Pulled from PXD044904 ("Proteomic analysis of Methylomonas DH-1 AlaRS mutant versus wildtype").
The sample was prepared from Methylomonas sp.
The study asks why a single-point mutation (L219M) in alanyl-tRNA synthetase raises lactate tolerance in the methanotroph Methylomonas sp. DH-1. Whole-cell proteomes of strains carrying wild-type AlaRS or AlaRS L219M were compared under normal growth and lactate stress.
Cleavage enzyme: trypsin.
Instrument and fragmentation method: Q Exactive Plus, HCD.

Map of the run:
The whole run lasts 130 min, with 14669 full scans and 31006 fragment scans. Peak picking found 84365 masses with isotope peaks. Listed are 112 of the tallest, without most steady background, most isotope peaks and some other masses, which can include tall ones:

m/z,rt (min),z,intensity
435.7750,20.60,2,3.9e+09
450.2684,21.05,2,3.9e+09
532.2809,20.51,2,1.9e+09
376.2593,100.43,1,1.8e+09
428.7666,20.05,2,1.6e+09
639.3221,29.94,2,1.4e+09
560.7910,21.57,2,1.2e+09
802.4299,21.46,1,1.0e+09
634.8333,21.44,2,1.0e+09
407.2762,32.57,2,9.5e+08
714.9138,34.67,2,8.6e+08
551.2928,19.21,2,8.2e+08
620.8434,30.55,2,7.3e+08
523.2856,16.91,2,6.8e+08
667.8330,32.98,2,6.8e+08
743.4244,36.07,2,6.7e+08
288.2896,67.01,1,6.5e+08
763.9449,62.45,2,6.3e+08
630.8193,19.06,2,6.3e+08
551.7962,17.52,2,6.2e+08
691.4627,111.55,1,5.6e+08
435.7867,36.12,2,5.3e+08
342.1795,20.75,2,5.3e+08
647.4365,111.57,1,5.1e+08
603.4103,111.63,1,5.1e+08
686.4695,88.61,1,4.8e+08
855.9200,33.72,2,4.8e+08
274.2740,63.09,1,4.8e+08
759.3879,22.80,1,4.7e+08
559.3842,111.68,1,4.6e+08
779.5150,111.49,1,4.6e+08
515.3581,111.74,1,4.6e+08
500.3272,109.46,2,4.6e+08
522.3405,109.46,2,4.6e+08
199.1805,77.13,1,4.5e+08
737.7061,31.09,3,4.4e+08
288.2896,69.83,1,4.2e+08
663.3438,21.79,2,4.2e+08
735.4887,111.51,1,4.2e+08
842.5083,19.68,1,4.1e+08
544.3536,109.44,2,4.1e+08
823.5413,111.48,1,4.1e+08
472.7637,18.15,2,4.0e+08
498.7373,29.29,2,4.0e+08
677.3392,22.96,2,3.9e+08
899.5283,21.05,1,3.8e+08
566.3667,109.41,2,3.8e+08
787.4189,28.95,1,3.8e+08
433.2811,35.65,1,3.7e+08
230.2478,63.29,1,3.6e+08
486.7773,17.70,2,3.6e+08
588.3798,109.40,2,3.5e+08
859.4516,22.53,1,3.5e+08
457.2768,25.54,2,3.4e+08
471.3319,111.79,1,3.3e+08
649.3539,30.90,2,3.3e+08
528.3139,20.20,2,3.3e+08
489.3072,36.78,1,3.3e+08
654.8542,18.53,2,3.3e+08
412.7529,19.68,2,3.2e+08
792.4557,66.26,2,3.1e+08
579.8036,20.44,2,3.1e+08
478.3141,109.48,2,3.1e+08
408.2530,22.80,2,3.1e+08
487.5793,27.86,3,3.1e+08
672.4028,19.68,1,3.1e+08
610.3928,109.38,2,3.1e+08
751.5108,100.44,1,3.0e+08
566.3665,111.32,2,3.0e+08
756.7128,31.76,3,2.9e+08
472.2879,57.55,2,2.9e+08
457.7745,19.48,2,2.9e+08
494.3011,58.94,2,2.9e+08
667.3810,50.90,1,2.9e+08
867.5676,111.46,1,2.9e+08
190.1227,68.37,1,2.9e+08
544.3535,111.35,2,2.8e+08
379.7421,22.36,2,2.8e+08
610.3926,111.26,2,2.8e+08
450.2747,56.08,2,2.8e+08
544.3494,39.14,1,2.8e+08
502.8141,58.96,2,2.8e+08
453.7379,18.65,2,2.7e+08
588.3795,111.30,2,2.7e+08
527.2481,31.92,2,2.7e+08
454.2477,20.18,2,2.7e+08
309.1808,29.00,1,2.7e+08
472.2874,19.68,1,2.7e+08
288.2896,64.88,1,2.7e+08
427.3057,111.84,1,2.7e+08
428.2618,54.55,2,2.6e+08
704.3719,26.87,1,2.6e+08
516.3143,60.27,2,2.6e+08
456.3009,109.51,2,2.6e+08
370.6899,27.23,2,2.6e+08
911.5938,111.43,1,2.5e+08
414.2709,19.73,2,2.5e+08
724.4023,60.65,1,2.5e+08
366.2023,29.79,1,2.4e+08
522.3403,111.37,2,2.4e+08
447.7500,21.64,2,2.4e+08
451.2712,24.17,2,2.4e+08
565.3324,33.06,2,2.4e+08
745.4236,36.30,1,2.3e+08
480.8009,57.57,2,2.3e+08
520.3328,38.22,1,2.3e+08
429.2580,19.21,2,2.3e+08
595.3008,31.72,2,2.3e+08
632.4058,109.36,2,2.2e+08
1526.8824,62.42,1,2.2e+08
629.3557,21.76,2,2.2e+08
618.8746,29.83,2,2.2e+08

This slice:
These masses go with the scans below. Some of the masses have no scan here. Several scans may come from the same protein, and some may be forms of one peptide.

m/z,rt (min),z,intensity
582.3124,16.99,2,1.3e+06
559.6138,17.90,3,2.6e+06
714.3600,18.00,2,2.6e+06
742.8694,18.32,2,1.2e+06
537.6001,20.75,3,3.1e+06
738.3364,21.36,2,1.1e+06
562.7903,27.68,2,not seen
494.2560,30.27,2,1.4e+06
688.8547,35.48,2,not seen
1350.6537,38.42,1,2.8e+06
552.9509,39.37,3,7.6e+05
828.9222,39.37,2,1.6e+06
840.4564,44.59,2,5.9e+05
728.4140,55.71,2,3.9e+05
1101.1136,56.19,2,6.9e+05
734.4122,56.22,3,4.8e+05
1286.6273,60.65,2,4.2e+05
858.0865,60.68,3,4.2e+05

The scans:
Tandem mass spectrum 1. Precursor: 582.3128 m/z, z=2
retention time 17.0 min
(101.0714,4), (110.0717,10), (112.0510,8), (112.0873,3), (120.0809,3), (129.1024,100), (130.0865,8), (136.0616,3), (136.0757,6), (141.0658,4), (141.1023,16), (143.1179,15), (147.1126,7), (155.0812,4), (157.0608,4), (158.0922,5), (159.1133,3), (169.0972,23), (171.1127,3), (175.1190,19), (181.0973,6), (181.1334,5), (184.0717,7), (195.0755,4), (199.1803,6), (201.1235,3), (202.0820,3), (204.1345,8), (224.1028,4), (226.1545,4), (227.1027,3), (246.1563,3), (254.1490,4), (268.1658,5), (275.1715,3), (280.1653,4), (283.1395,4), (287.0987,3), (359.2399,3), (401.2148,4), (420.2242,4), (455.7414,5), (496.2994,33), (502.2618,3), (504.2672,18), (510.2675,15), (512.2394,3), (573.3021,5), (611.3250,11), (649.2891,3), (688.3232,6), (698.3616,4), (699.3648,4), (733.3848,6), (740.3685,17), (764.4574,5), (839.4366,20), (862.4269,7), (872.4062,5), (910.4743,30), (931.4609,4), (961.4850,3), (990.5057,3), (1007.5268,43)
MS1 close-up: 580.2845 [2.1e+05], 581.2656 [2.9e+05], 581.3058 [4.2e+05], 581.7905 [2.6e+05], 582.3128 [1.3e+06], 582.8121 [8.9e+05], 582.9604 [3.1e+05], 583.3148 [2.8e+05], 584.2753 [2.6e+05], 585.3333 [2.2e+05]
Plausible peptides:
1. [Carbamidomethyl]-VPAVEDHLAR (good, 90%)
Protein: protein O-GlcNAc transferase (A1507_07435, A0A177NP95, Methylomonas koyamae)
Peaks accounted for:
m/z 110.0717: imm H
m/z 112.0873: imm R-NH3
m/z 129.1024: a1
m/z 141.1023: internal-PA-CO
m/z 143.1179: internal-AV-CO
m/z 158.0922: y1-NH3
m/z 169.0972: internal-PA
m/z 171.1127: internal-AV
m/z 175.1190: y1
m/z 226.1545: a2
m/z 246.1563: y2
m/z 254.1490: b2
m/z 268.1658: internal-PAV
m/z 359.2399: y3
m/z 420.2242: y7²⁺
m/z 455.7414: y8²⁺
m/z 496.2994: y4
m/z 504.2672: y9²⁺
m/z 573.3021: p-H2O²⁺
m/z 611.3250: y5
m/z 740.3685: y6
m/z 839.4366: y7
m/z 910.4743: y8
m/z 990.5057: y9-NH3
m/z 1007.5268: y9

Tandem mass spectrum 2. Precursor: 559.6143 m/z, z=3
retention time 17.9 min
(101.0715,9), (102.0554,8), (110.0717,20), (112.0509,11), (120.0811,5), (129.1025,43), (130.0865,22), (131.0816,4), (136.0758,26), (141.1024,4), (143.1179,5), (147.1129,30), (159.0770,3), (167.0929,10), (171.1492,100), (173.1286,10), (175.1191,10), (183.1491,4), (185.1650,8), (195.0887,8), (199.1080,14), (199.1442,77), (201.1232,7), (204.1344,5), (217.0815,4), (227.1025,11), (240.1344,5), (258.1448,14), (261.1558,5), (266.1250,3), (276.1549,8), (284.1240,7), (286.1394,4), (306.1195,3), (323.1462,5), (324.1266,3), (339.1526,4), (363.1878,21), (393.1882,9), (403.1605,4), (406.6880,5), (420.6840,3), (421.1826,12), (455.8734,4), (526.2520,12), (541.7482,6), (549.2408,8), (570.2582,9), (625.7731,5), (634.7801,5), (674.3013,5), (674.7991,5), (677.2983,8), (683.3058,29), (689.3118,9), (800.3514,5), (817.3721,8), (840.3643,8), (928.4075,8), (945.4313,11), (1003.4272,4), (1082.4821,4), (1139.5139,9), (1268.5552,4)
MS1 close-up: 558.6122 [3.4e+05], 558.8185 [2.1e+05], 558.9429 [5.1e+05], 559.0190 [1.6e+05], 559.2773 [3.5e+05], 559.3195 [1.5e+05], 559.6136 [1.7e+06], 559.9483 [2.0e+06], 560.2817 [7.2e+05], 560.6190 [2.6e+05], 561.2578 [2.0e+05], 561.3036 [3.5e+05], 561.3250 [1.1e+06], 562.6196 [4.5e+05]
Plausible peptides:
1. VVIPEGHQQYYSEK (firm, 99%)
Protein: protein O-GlcNAc transferase (A1507_07435, A0A177NP95, Methylomonas koyamae)
Peaks accounted for:
m/z 101.0715: imm Q
m/z 102.0554: imm E
m/z 110.0717: imm H
m/z 129.1025: y1-H2O
m/z 130.0865: y1-NH3
m/z 136.0758: imm Y
m/z 147.1129: y1
m/z 167.0929: internal-GH-CO
m/z 171.1492: a2
m/z 195.0887: internal-GH
m/z 199.1080: internal-PE-CO
m/z 199.1442: b2
m/z 217.0815: internal-SE
m/z 227.1025: internal-PE
m/z 258.1448: y2-H2O
m/z 266.1250: internal-HQ
m/z 276.1549: y2
m/z 284.1240: internal-PEG
m/z 323.1462: internal-GHQ
m/z 363.1878: y3
m/z 421.1826: internal-PEGH
m/z 455.8734: y11³⁺
m/z 526.2520: y4
m/z 541.7482: y8²⁺
m/z 549.2408: internal-PEGHQ
m/z 570.2582: y9²⁺
m/z 625.7731: y10-H2O²⁺
m/z 634.7801: y10²⁺
m/z 674.3013: y11-H2O²⁺
m/z 674.7991: y11-NH3²⁺
m/z 677.2983: internal-PEGHQQ
m/z 683.3058: y11²⁺
m/z 689.3118: y5
m/z 800.3514: y6-NH3
m/z 817.3721: y6
m/z 928.4075: y7-NH3
m/z 945.4313: y7
m/z 1082.4821: y8
m/z 1139.5139: y9
m/z 1268.5552: y10

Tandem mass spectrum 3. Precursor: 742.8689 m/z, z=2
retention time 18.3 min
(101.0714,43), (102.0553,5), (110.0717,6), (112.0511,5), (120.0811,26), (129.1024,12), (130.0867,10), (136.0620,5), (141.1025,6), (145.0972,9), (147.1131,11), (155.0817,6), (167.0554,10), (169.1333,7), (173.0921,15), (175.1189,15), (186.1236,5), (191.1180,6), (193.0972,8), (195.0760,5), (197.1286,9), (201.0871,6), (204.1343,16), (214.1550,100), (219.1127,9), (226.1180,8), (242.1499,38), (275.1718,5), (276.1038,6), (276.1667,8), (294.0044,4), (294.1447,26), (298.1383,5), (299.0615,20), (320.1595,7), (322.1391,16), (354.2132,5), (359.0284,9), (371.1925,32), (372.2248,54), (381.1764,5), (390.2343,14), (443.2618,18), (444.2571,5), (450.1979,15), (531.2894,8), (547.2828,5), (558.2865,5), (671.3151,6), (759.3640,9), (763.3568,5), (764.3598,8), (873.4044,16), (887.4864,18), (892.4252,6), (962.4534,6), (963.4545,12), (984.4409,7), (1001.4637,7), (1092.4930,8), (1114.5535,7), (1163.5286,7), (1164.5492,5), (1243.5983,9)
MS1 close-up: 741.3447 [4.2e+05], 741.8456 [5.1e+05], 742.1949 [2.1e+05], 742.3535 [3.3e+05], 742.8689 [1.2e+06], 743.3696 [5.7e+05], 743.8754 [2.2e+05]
Plausible peptides:
1. [Carbamidomethyl]-ALELQNSNDAPGAK (fair, 65%)
2. another sequence or form (speculative, 35%)
Protein: protein O-GlcNAc transferase (A1507_07435, A0A177NP95, Methylomonas koyamae), if the peptide is right
Peaks accounted for:
m/z 101.0714: a1
m/z 102.0553: imm E
m/z 129.1024: y1-H2O
m/z 130.0867: y1-NH3
m/z 147.1131: y1
m/z 155.0817: internal-PG
m/z 214.1550: a2
m/z 226.1180: internal-APG
m/z 242.1499: b2
m/z 275.1718: y3
m/z 354.2132: y4-H2O
m/z 371.1925: b3
m/z 372.2248: y4
m/z 443.2618: y5
m/z 558.2865: y6
m/z 759.3640: y8
m/z 873.4044: y9
m/z 984.4409: y10-NH3
m/z 1001.4637: y10
m/z 1114.5535: y11
m/z 1243.5983: y12

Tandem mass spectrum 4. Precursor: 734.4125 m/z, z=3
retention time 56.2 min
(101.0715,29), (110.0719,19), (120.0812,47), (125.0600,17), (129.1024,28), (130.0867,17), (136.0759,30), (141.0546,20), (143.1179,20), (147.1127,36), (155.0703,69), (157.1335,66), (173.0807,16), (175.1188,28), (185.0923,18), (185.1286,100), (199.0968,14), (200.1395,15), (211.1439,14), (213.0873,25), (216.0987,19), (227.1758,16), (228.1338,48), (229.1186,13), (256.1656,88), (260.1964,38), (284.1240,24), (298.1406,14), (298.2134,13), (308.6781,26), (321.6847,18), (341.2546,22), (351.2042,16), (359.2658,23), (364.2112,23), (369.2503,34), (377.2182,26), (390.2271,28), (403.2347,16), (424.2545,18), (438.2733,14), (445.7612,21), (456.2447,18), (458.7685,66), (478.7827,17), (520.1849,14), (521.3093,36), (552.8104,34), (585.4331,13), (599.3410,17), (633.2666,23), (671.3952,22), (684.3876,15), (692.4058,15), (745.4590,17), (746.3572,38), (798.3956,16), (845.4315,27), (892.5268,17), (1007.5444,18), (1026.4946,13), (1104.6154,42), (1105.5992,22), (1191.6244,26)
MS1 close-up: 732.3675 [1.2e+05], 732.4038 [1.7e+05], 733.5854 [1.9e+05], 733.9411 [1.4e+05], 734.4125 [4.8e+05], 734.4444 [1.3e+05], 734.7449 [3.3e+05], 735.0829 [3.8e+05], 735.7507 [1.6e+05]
Plausible peptides:
1. LAAILDSVVQSPDFC[Carbamidomethyl]LLVLK (firm, 99%)
Protein: protein O-GlcNAc transferase (A1507_07435, A0A177NP95, Methylomonas koyamae)
Peaks accounted for:
m/z 101.0715: imm Q
m/z 120.0812: imm F
m/z 129.1024: y1-H2O
m/z 130.0867: y1-NH3
m/z 147.1127: y1
m/z 157.1335: a2
m/z 185.1286: b2
m/z 256.1656: b3
m/z 260.1964: y2
m/z 298.2134: internal-AIL
m/z 341.2546: y3-H2O
m/z 359.2658: y3
m/z 369.2503: b4
m/z 520.1849: internal-PDFC[Carbamidomethyl]
m/z 552.8104: y9²⁺
m/z 585.4331: y5
m/z 633.2666: internal-PDFC[Carbamidomethyl]L
m/z 684.3876: b7
m/z 745.4590: y6
m/z 746.3572: internal-PDFC[Carbamidomethyl]LL
m/z 892.5268: y7
m/z 1007.5444: y8
m/z 1104.6154: y9

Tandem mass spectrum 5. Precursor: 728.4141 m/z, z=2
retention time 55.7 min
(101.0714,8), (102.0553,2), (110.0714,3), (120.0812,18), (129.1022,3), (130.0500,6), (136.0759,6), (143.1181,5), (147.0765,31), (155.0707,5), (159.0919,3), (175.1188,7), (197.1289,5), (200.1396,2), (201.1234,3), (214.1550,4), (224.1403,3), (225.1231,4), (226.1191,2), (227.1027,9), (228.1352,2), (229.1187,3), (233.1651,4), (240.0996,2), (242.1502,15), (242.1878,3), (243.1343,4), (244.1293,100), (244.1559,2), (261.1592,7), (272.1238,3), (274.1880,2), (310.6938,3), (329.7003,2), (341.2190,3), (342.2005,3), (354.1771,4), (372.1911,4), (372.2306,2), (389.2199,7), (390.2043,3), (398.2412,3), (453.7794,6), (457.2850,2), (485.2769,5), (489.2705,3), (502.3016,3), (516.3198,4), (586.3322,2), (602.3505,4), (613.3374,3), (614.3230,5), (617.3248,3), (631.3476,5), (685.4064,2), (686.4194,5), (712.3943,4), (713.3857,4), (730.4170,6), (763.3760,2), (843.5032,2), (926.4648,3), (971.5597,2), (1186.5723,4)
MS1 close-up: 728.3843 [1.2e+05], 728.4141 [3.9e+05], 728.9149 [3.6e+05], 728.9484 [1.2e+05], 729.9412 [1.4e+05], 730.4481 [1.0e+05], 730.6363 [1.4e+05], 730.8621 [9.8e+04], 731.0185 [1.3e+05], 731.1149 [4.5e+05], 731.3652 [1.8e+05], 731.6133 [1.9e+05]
Plausible peptides:
1. QLFLEVLQLQPQ (firm, 99%)
Protein: protein O-GlcNAc transferase (A1507_07435, A0A177NP95, Methylomonas koyamae)
Peaks accounted for:
m/z 101.0714: a1
m/z 102.0553: imm E
m/z 120.0812: imm F
m/z 130.0500: y1-NH3
m/z 147.0765: y1
m/z 201.1234: internal-EV-CO
m/z 214.1550: a2
m/z 224.1403: b2-H2O
m/z 225.1231: b2-NH3
m/z 226.1191: y2-H2O
m/z 227.1027: y2-NH3
m/z 229.1187: internal-EV
m/z 233.1651: internal-LF-CO
m/z 242.1502: b2
m/z 243.1343: internal-LE
m/z 244.1293: y2
m/z 261.1592: internal-LF
m/z 341.2190: internal-VLQ
m/z 354.1771: y3-H2O
m/z 372.1911: y3
m/z 389.2199: b3
m/z 390.2043: internal-FLE
m/z 485.2769: y4
m/z 489.2705: internal-FLEV
m/z 502.3016: b4
m/z 613.3374: y5
m/z 614.3230: b5-NH3
m/z 631.3476: b5
m/z 712.3943: b6-H2O
m/z 713.3857: b6-NH3
m/z 730.4170: b6
m/z 843.5032: b7
m/z 971.5597: b8

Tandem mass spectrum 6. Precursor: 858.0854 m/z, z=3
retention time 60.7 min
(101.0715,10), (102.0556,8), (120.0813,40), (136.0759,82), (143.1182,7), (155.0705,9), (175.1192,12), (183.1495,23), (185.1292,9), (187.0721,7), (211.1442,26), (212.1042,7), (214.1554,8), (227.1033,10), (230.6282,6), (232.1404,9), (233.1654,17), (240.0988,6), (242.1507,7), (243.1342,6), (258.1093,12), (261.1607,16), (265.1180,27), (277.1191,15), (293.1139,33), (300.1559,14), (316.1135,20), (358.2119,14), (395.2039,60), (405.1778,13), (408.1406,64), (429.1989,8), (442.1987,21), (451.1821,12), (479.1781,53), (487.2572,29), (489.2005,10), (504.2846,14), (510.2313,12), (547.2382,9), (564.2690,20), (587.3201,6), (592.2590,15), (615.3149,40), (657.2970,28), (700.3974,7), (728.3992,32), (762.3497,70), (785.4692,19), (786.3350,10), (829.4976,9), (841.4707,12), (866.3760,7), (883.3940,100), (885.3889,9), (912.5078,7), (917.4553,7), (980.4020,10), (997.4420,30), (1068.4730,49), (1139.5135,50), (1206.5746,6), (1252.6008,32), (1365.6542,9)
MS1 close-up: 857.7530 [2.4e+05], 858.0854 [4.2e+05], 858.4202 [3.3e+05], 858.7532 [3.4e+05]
Plausible peptides:
1. YEDAIPLFEQLLAANPEFDYGR via the M+1 peak (firm, 99%)
Protein: protein O-GlcNAc transferase (A1507_07435, A0A177NP95, Methylomonas koyamae)
Peaks accounted for:
m/z 101.0715: imm Q
m/z 102.0556: imm E
m/z 120.0813: imm F
m/z 136.0759: imm Y
m/z 175.1192: y1
m/z 183.1495: internal-IP-CO
m/z 185.1292: internal-AI
m/z 187.0721: internal-DA
m/z 211.1442: internal-IP
m/z 212.1042: internal-NP
m/z 214.1554: internal-QL-CO
m/z 227.1033: internal-PE
m/z 232.1404: y2
m/z 233.1654: internal-LF-CO
m/z 240.0988: internal-EQ-H2O
m/z 242.1507: internal-QL
m/z 258.1093: internal-EQ
m/z 261.1607: internal-LF
m/z 265.1180: a2
m/z 277.1191: internal-FE
m/z 293.1139: b2
m/z 300.1559: internal-DAI
m/z 316.1135: internal-EDA
m/z 358.2119: internal-PLF
m/z 395.2039: y3
m/z 405.1778: internal-FEQ
m/z 408.1406: b3
m/z 429.1989: internal-EDAI
m/z 442.1987: y7²⁺
m/z 451.1821: a4
m/z 479.1781: b4
m/z 487.2572: internal-PLFE
m/z 489.2005: internal-PEFD
m/z 510.2313: y4
m/z 564.2690: a5
m/z 592.2590: b5
m/z 615.3149: internal-PLFEQ
m/z 657.2970: y5
m/z 728.3992: internal-PLFEQL
m/z 786.3350: y6
m/z 866.3760: y7-NH3
m/z 883.3940: y7
m/z 980.4020: y8-NH3
m/z 997.4420: y8
m/z 1068.4730: y9
m/z 1139.5135: y10
m/z 1206.5746: b10
m/z 1252.6008: y11

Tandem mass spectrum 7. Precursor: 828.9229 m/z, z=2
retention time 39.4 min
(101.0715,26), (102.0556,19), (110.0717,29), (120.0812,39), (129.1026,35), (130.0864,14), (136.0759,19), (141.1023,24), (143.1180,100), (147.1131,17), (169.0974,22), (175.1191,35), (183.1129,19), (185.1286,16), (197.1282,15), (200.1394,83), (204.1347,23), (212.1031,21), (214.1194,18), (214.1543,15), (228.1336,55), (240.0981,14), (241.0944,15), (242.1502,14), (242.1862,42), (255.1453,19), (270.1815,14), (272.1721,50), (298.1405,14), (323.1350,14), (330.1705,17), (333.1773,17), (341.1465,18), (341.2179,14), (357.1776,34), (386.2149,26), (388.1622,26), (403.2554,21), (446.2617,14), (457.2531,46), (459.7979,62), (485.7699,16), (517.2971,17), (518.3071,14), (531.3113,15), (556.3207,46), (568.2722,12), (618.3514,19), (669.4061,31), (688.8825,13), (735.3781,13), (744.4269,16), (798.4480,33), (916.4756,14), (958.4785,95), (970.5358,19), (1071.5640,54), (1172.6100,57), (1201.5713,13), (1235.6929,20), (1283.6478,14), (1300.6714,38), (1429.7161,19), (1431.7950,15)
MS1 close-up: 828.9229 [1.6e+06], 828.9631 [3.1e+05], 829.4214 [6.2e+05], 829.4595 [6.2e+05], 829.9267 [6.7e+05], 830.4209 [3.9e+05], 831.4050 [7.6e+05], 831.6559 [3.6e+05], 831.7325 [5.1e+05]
Plausible peptides:
1. NLEQTLC[Carbamidomethyl]EIVANPR (firm, 99%)
Protein: protein O-GlcNAc transferase (A1507_07435, A0A177NP95, Methylomonas koyamae)
Peaks accounted for:
m/z 101.0715: imm Q
m/z 102.0556: imm E
m/z 175.1191: y1
m/z 200.1394: a2
m/z 212.1031: internal-NP
m/z 228.1336: b2
m/z 255.1453: y2-NH3
m/z 272.1721: y2
m/z 357.1776: b3
m/z 386.2149: y3
m/z 457.2531: y4
m/z 556.3207: y5
m/z 568.2722: b5-H2O
m/z 669.4061: y6
m/z 798.4480: y7
m/z 958.4785: y8
m/z 1071.5640: y9
m/z 1172.6100: y10
m/z 1283.6478: y11-NH3
m/z 1300.6714: y11
m/z 1429.7161: y12

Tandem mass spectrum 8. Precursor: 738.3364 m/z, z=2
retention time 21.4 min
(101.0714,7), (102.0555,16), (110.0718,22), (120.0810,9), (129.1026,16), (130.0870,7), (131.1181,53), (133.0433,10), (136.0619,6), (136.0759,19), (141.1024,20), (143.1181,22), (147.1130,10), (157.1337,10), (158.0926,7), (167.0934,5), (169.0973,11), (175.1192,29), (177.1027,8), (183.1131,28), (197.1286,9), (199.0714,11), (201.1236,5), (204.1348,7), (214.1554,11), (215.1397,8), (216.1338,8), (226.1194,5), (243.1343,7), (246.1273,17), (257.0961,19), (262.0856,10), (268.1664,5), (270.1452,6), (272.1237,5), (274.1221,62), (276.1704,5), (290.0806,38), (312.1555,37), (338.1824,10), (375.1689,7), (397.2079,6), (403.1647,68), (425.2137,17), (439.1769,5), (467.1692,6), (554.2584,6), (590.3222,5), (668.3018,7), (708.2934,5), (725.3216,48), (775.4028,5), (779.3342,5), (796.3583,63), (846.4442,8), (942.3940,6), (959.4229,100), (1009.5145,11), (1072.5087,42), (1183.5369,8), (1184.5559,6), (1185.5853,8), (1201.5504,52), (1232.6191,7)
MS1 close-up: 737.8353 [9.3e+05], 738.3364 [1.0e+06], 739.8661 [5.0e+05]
Plausible peptides:
1. LC[Carbamidomethyl]EIYAGNESYR via the M+1 peak (firm, 99%)
Protein: protein O-GlcNAc transferase (A1507_07435, A0A177NP95, Methylomonas koyamae)
Peaks accounted for:
m/z 102.0555: imm E
m/z 133.0433: imm C(cam)
m/z 136.0759: imm Y
m/z 158.0926: y1-NH3
m/z 175.1192: y1
m/z 215.1397: internal-EI-CO
m/z 243.1343: internal-EI
m/z 246.1273: a2
m/z 262.0856: internal-C[Carbamidomethyl]E-CO
m/z 274.1221: b2
m/z 290.0806: internal-C[Carbamidomethyl]E
m/z 338.1824: y2
m/z 375.1689: a3
m/z 403.1647: b3
m/z 425.2137: y3
m/z 554.2584: y4
m/z 668.3018: y5
m/z 708.2934: y6-NH3
m/z 725.3216: y6
m/z 779.3342: y7-NH3
m/z 796.3583: y7
m/z 942.3940: y8-NH3
m/z 959.4229: y8
m/z 1072.5087: y9
m/z 1183.5369: y10-H2O
m/z 1201.5504: y10

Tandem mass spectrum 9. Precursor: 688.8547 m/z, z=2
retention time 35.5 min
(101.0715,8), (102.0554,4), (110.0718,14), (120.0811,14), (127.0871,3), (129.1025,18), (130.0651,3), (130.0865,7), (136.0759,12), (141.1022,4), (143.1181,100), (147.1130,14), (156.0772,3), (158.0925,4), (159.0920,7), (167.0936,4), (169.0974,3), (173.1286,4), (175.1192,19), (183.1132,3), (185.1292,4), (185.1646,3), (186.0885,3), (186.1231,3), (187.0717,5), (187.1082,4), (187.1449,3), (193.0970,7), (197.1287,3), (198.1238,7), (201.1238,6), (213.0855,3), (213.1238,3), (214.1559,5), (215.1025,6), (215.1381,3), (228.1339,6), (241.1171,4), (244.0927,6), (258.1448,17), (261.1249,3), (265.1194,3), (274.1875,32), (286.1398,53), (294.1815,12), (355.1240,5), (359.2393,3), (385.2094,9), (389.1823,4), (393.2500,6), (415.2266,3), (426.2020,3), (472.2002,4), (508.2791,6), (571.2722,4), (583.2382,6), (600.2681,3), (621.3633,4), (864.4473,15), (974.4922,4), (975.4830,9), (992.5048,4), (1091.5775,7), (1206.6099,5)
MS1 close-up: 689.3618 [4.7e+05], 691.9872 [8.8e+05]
Plausible peptides:
1. [Carbamidomethyl]-IDVQGGELDVFK (good, 85%)
2. another sequence or form (speculative, 15%)
Protein: protein O-GlcNAc transferase (A1507_07435, A0A177NP95, Methylomonas koyamae)
Peaks accounted for:
m/z 101.0715: imm Q
m/z 102.0554: imm E
m/z 120.0811: imm F
m/z 129.1025: y1-H2O
m/z 130.0865: y1-NH3
m/z 143.1181: a1
m/z 147.1130: y1
m/z 158.0925: internal-QG-CO
m/z 186.0885: internal-QG
m/z 187.0717: internal-GE
m/z 187.1082: internal-DV-CO
m/z 215.1025: internal-DV
m/z 228.1339: internal-VQ
m/z 244.0927: internal-GGE
m/z 258.1448: a2
m/z 286.1398: b2
m/z 294.1815: y2
m/z 385.2094: b3
m/z 393.2500: y3
m/z 508.2791: y4
m/z 621.3633: y5
m/z 864.4473: y8
m/z 974.4922: y9-H2O
m/z 975.4830: y9-NH3
m/z 992.5048: y9
m/z 1091.5775: y10
m/z 1206.6099: y11

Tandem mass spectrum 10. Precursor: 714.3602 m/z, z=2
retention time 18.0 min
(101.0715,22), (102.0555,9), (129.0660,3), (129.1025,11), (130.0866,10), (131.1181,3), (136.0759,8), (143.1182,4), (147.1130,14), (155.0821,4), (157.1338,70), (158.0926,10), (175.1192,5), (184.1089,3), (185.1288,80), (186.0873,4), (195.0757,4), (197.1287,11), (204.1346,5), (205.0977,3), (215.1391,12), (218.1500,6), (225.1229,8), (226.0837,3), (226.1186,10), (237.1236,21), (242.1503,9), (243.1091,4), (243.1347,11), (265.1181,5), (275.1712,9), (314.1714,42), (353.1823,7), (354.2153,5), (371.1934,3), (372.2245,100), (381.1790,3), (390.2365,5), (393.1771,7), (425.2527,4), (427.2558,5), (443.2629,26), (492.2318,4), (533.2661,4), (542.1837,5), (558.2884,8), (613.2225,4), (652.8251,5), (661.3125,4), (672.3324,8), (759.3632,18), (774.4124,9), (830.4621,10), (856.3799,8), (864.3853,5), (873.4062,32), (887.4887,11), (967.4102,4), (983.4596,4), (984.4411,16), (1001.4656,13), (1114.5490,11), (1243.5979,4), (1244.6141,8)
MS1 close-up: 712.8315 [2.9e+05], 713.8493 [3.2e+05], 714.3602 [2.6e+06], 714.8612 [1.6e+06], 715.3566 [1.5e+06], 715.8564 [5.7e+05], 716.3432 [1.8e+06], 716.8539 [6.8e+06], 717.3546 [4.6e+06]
Plausible peptides:
1. ALELQNSNDAPGAK (firm, 99%)
Protein: protein O-GlcNAc transferase (A1507_07435, A0A177NP95, Methylomonas koyamae)
Peaks accounted for:
m/z 101.0715: imm Q
m/z 102.0555: imm E
m/z 129.0660: internal-GA
m/z 129.1025: y1-H2O
m/z 130.0866: y1-NH3
m/z 147.1130: y1
m/z 155.0821: internal-PG
m/z 157.1338: a2
m/z 185.1288: b2
m/z 215.1391: internal-LE-CO
m/z 218.1500: y2
m/z 225.1229: internal-LE-H2O
m/z 226.1186: internal-APG
m/z 242.1503: internal-LQ
m/z 243.1091: internal-QN
m/z 243.1347: internal-LE
m/z 275.1712: y3
m/z 314.1714: b3
m/z 353.1823: internal-ELQ-H2O
m/z 354.2153: y4-H2O
m/z 371.1934: internal-ELQ
m/z 372.2245: y4
m/z 427.2558: b4
m/z 443.2629: y5
m/z 492.2318: y10-H2O²⁺
m/z 558.2884: y6
m/z 672.3324: y7
m/z 759.3632: y8
m/z 856.3799: y9-NH3
m/z 873.4062: y9
m/z 983.4596: y10-H2O
m/z 984.4411: y10-NH3
m/z 1001.4656: y10
m/z 1114.5490: y11
m/z 1243.5979: y12

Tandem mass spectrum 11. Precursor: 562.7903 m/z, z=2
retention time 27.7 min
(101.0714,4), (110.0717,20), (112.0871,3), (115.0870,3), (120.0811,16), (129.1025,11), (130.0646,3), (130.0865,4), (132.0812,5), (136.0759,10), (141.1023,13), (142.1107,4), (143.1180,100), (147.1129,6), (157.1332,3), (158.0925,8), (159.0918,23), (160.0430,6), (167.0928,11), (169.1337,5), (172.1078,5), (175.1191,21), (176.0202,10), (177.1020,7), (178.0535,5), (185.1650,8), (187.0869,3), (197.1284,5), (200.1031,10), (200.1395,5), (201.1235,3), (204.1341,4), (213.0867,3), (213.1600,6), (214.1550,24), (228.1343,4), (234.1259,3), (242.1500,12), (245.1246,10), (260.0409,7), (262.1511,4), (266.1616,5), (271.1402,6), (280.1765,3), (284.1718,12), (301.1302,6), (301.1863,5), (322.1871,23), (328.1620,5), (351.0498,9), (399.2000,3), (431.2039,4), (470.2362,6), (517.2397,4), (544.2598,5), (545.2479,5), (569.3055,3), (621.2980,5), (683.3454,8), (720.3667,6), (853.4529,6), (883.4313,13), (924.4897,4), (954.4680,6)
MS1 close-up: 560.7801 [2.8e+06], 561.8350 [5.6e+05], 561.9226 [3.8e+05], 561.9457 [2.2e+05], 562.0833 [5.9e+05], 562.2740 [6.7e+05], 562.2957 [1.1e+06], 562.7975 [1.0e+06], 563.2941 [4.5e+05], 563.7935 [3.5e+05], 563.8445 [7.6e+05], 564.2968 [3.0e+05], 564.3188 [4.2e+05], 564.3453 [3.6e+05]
Plausible peptides:
1. [Carbamidomethyl]-LAYVSPDFR (good, 85%)
2. another sequence or form (speculative, 15%)
Protein: protein O-GlcNAc transferase (A1507_07435, A0A177NP95, Methylomonas koyamae)
Peaks accounted for:
m/z 112.0871: imm R-NH3
m/z 120.0811: imm F
m/z 136.0759: imm Y
m/z 143.1180: a1
m/z 158.0925: y1-NH3
m/z 175.1191: y1
m/z 213.0867: internal-PD
m/z 214.1550: a2
m/z 242.1500: b2
m/z 322.1871: y2
m/z 517.2397: y4-NH3
m/z 621.2980: y5
m/z 720.3667: y6
m/z 883.4313: y7
m/z 954.4680: y8

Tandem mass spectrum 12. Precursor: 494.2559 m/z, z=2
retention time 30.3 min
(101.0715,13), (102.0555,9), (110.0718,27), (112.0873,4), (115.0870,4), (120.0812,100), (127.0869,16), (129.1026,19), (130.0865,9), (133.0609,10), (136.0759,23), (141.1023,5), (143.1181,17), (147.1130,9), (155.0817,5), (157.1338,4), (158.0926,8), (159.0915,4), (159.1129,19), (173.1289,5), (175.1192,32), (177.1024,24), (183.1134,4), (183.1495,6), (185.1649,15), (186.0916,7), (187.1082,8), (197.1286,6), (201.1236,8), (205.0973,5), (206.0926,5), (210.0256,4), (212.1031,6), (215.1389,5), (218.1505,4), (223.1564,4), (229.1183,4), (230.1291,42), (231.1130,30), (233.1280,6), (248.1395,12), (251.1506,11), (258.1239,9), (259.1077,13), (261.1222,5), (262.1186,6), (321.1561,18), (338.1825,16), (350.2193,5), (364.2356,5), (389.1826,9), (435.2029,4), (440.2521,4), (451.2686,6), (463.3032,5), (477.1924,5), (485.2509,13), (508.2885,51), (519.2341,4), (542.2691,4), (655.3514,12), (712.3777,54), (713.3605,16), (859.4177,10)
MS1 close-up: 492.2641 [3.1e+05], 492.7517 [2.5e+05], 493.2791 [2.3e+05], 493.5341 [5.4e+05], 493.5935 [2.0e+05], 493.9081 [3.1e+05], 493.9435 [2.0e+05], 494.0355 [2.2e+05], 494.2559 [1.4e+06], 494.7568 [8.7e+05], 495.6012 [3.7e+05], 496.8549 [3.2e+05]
Plausible peptides:
1. QFGFGIYR (firm, 99%)
Protein: protein O-GlcNAc transferase (A1507_07435, A0A177NP95, Methylomonas koyamae)
Peaks accounted for:
m/z 101.0715: a1
m/z 112.0873: imm R-NH3
m/z 120.0812: imm F
m/z 136.0759: imm Y
m/z 158.0926: y1-NH3
m/z 175.1192: y1
m/z 177.1024: internal-FG-CO
m/z 205.0973: internal-FG
m/z 248.1395: a2
m/z 258.1239: b2-H2O
m/z 259.1077: b2-NH3
m/z 262.1186: internal-GFG
m/z 321.1561: y2-NH3
m/z 338.1825: y2
m/z 451.2686: y3
m/z 485.2509: p-H2O²⁺
m/z 508.2885: y4
m/z 519.2341: b5-H2O
m/z 655.3514: y5
m/z 712.3777: y6

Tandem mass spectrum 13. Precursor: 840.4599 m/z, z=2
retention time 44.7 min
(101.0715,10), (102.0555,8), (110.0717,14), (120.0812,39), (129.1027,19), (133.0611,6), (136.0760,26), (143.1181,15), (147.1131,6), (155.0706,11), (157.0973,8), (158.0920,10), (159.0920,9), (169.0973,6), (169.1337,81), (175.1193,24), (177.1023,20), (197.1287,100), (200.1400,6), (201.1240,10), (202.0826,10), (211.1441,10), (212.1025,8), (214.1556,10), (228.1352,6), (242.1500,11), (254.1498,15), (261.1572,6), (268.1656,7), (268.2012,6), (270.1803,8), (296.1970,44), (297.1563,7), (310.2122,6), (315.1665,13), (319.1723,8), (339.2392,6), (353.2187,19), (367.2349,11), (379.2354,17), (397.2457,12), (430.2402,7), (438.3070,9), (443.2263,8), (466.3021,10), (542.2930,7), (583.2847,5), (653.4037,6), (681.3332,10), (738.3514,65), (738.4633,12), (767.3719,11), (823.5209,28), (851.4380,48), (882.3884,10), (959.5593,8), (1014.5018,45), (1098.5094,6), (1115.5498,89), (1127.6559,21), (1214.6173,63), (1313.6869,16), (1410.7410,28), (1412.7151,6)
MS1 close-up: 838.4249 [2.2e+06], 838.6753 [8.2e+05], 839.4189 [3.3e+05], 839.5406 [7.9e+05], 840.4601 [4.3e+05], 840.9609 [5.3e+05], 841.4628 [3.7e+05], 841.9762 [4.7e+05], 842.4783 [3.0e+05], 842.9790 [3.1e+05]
Plausible peptides:
1. VGLPVVTYLGNTFSGR (firm, 99%)
Protein: protein O-GlcNAc transferase (A1507_07435, A0A177NP95, Methylomonas koyamae)
Peaks accounted for:
m/z 120.0812: imm F
m/z 129.1027: a2
m/z 136.0760: imm Y
m/z 157.0973: b2
m/z 158.0920: y1-NH3
m/z 169.1337: internal-PV-CO
m/z 175.1193: y1
m/z 197.1287: internal-PV
m/z 201.1240: internal-VT
m/z 211.1441: internal-LP
m/z 268.1656: internal-GLP
m/z 270.1803: b3
m/z 296.1970: internal-PVV
m/z 310.2122: internal-LPV
m/z 319.1723: y3
m/z 339.2392: a4
m/z 367.2349: b4
m/z 397.2457: internal-PVVT
m/z 438.3070: a5
m/z 466.3021: b5
m/z 681.3332: y6
m/z 738.3514: y7
m/z 851.4380: y8
m/z 1014.5018: y9
m/z 1115.5498: y10
m/z 1214.6173: y11
m/z 1313.6869: y12
m/z 1410.7410: y13

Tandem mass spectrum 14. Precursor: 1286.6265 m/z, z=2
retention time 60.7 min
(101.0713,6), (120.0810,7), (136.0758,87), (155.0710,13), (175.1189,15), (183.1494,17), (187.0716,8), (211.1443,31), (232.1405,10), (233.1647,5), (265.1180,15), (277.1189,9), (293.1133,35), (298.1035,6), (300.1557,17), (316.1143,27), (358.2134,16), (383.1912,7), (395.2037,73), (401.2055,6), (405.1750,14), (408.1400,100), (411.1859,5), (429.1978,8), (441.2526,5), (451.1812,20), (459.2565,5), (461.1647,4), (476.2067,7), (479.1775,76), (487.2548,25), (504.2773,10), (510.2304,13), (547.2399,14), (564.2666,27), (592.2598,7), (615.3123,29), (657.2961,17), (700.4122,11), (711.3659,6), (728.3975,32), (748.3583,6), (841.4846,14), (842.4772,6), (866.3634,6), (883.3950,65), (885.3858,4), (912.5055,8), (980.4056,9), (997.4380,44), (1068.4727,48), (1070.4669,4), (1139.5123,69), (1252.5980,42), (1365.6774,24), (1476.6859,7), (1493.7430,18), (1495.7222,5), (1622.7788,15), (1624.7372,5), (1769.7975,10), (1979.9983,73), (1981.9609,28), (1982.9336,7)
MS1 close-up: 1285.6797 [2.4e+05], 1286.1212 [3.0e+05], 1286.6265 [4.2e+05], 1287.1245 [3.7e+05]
Plausible peptides:
1. YEDAIPLFEQLLAANPEFDYGR via the M+1 peak (firm, 99%)
Protein: protein O-GlcNAc transferase (A1507_07435, A0A177NP95, Methylomonas koyamae)
Peaks accounted for:
m/z 101.0713: imm Q
m/z 120.0810: imm F
m/z 136.0758: imm Y
m/z 175.1189: y1
m/z 183.1494: internal-IP-CO
m/z 187.0716: internal-DA
m/z 211.1443: internal-IP
m/z 232.1405: y2
m/z 265.1180: a2
m/z 277.1189: internal-FE
m/z 293.1133: b2
m/z 298.1035: internal-EDA-H2O
m/z 300.1557: internal-DAI
m/z 316.1143: internal-EDA
m/z 358.2134: internal-PLF
m/z 395.2037: y3
m/z 405.1750: internal-FEQ
m/z 408.1400: b3
m/z 429.1978: internal-EDAI
m/z 451.1812: a4
m/z 461.1647: b4-H2O
m/z 479.1775: b4
m/z 487.2548: internal-PLFE
m/z 510.2304: y4
m/z 564.2666: a5
m/z 592.2598: b5
m/z 615.3123: internal-PLFEQ
m/z 657.2961: y5
m/z 728.3975: internal-PLFEQL
m/z 866.3634: y7-NH3
m/z 883.3950: y7
m/z 980.4056: y8-NH3
m/z 997.4380: y8
m/z 1068.4727: y9
m/z 1139.5123: y10
m/z 1252.5980: y11
m/z 1365.6774: y12
m/z 1493.7430: y13
m/z 1622.7788: y14
m/z 1979.9983: y17

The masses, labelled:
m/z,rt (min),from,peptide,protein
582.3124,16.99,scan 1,[Carbamidomethyl]-VPAVEDHLAR,protein O-GlcNAc transferase (A0A177NP95)
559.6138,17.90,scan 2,VVIPEGHQQYYSEK,protein O-GlcNAc transferase (A0A177NP95)
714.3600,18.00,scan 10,ALELQNSNDAPGAK,protein O-GlcNAc transferase (A0A177NP95)
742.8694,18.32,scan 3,[Carbamidomethyl]-ALELQNSNDAPGAK (uncertain),"protein O-GlcNAc transferase (A0A177NP95), if the peptide is right"
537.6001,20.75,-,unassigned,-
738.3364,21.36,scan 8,LC[Carbamidomethyl]EIYAGNESYR via the M+1 peak,protein O-GlcNAc transferase (A0A177NP95)
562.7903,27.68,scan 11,[Carbamidomethyl]-LAYVSPDFR,protein O-GlcNAc transferase (A0A177NP95)
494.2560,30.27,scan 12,QFGFGIYR,protein O-GlcNAc transferase (A0A177NP95)
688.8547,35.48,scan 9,[Carbamidomethyl]-IDVQGGELDVFK,protein O-GlcNAc transferase (A0A177NP95)
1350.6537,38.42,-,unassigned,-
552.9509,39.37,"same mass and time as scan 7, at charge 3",NLEQTLC[Carbamidomethyl]EIVANPR,protein O-GlcNAc transferase (A0A177NP95)
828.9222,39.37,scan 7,NLEQTLC[Carbamidomethyl]EIVANPR,protein O-GlcNAc transferase (A0A177NP95)
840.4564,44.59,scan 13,VGLPVVTYLGNTFSGR,protein O-GlcNAc transferase (A0A177NP95)
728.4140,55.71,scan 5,QLFLEVLQLQPQ,protein O-GlcNAc transferase (A0A177NP95)
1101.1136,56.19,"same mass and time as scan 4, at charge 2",LAAILDSVVQSPDFC[Carbamidomethyl]LLVLK,protein O-GlcNAc transferase (A0A177NP95)
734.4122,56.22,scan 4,LAAILDSVVQSPDFC[Carbamidomethyl]LLVLK,protein O-GlcNAc transferase (A0A177NP95)
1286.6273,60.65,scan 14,YEDAIPLFEQLLAANPEFDYGR via the M+1 peak,protein O-GlcNAc transferase (A0A177NP95)
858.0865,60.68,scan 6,YEDAIPLFEQLLAANPEFDYGR via the M+1 peak,protein O-GlcNAc transferase (A0A177NP95)

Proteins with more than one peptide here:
- Scans 1, 2, 4, 5, 6, 7, 8, 9, 10, 11, 12, 13 and 14: 12 peptides of protein O-GlcNAc transferase (A1507_07435, A0A177NP95, Methylomonas koyamae). These scans cover residues 240-247, 573-584, 654-665, 759-778, 825-850, 972-993, 1074-1082, 1197-1210, 1308-1317, 1342-1357 and 1418-1431 of its 1434 residues. Scan 3 may belong here too.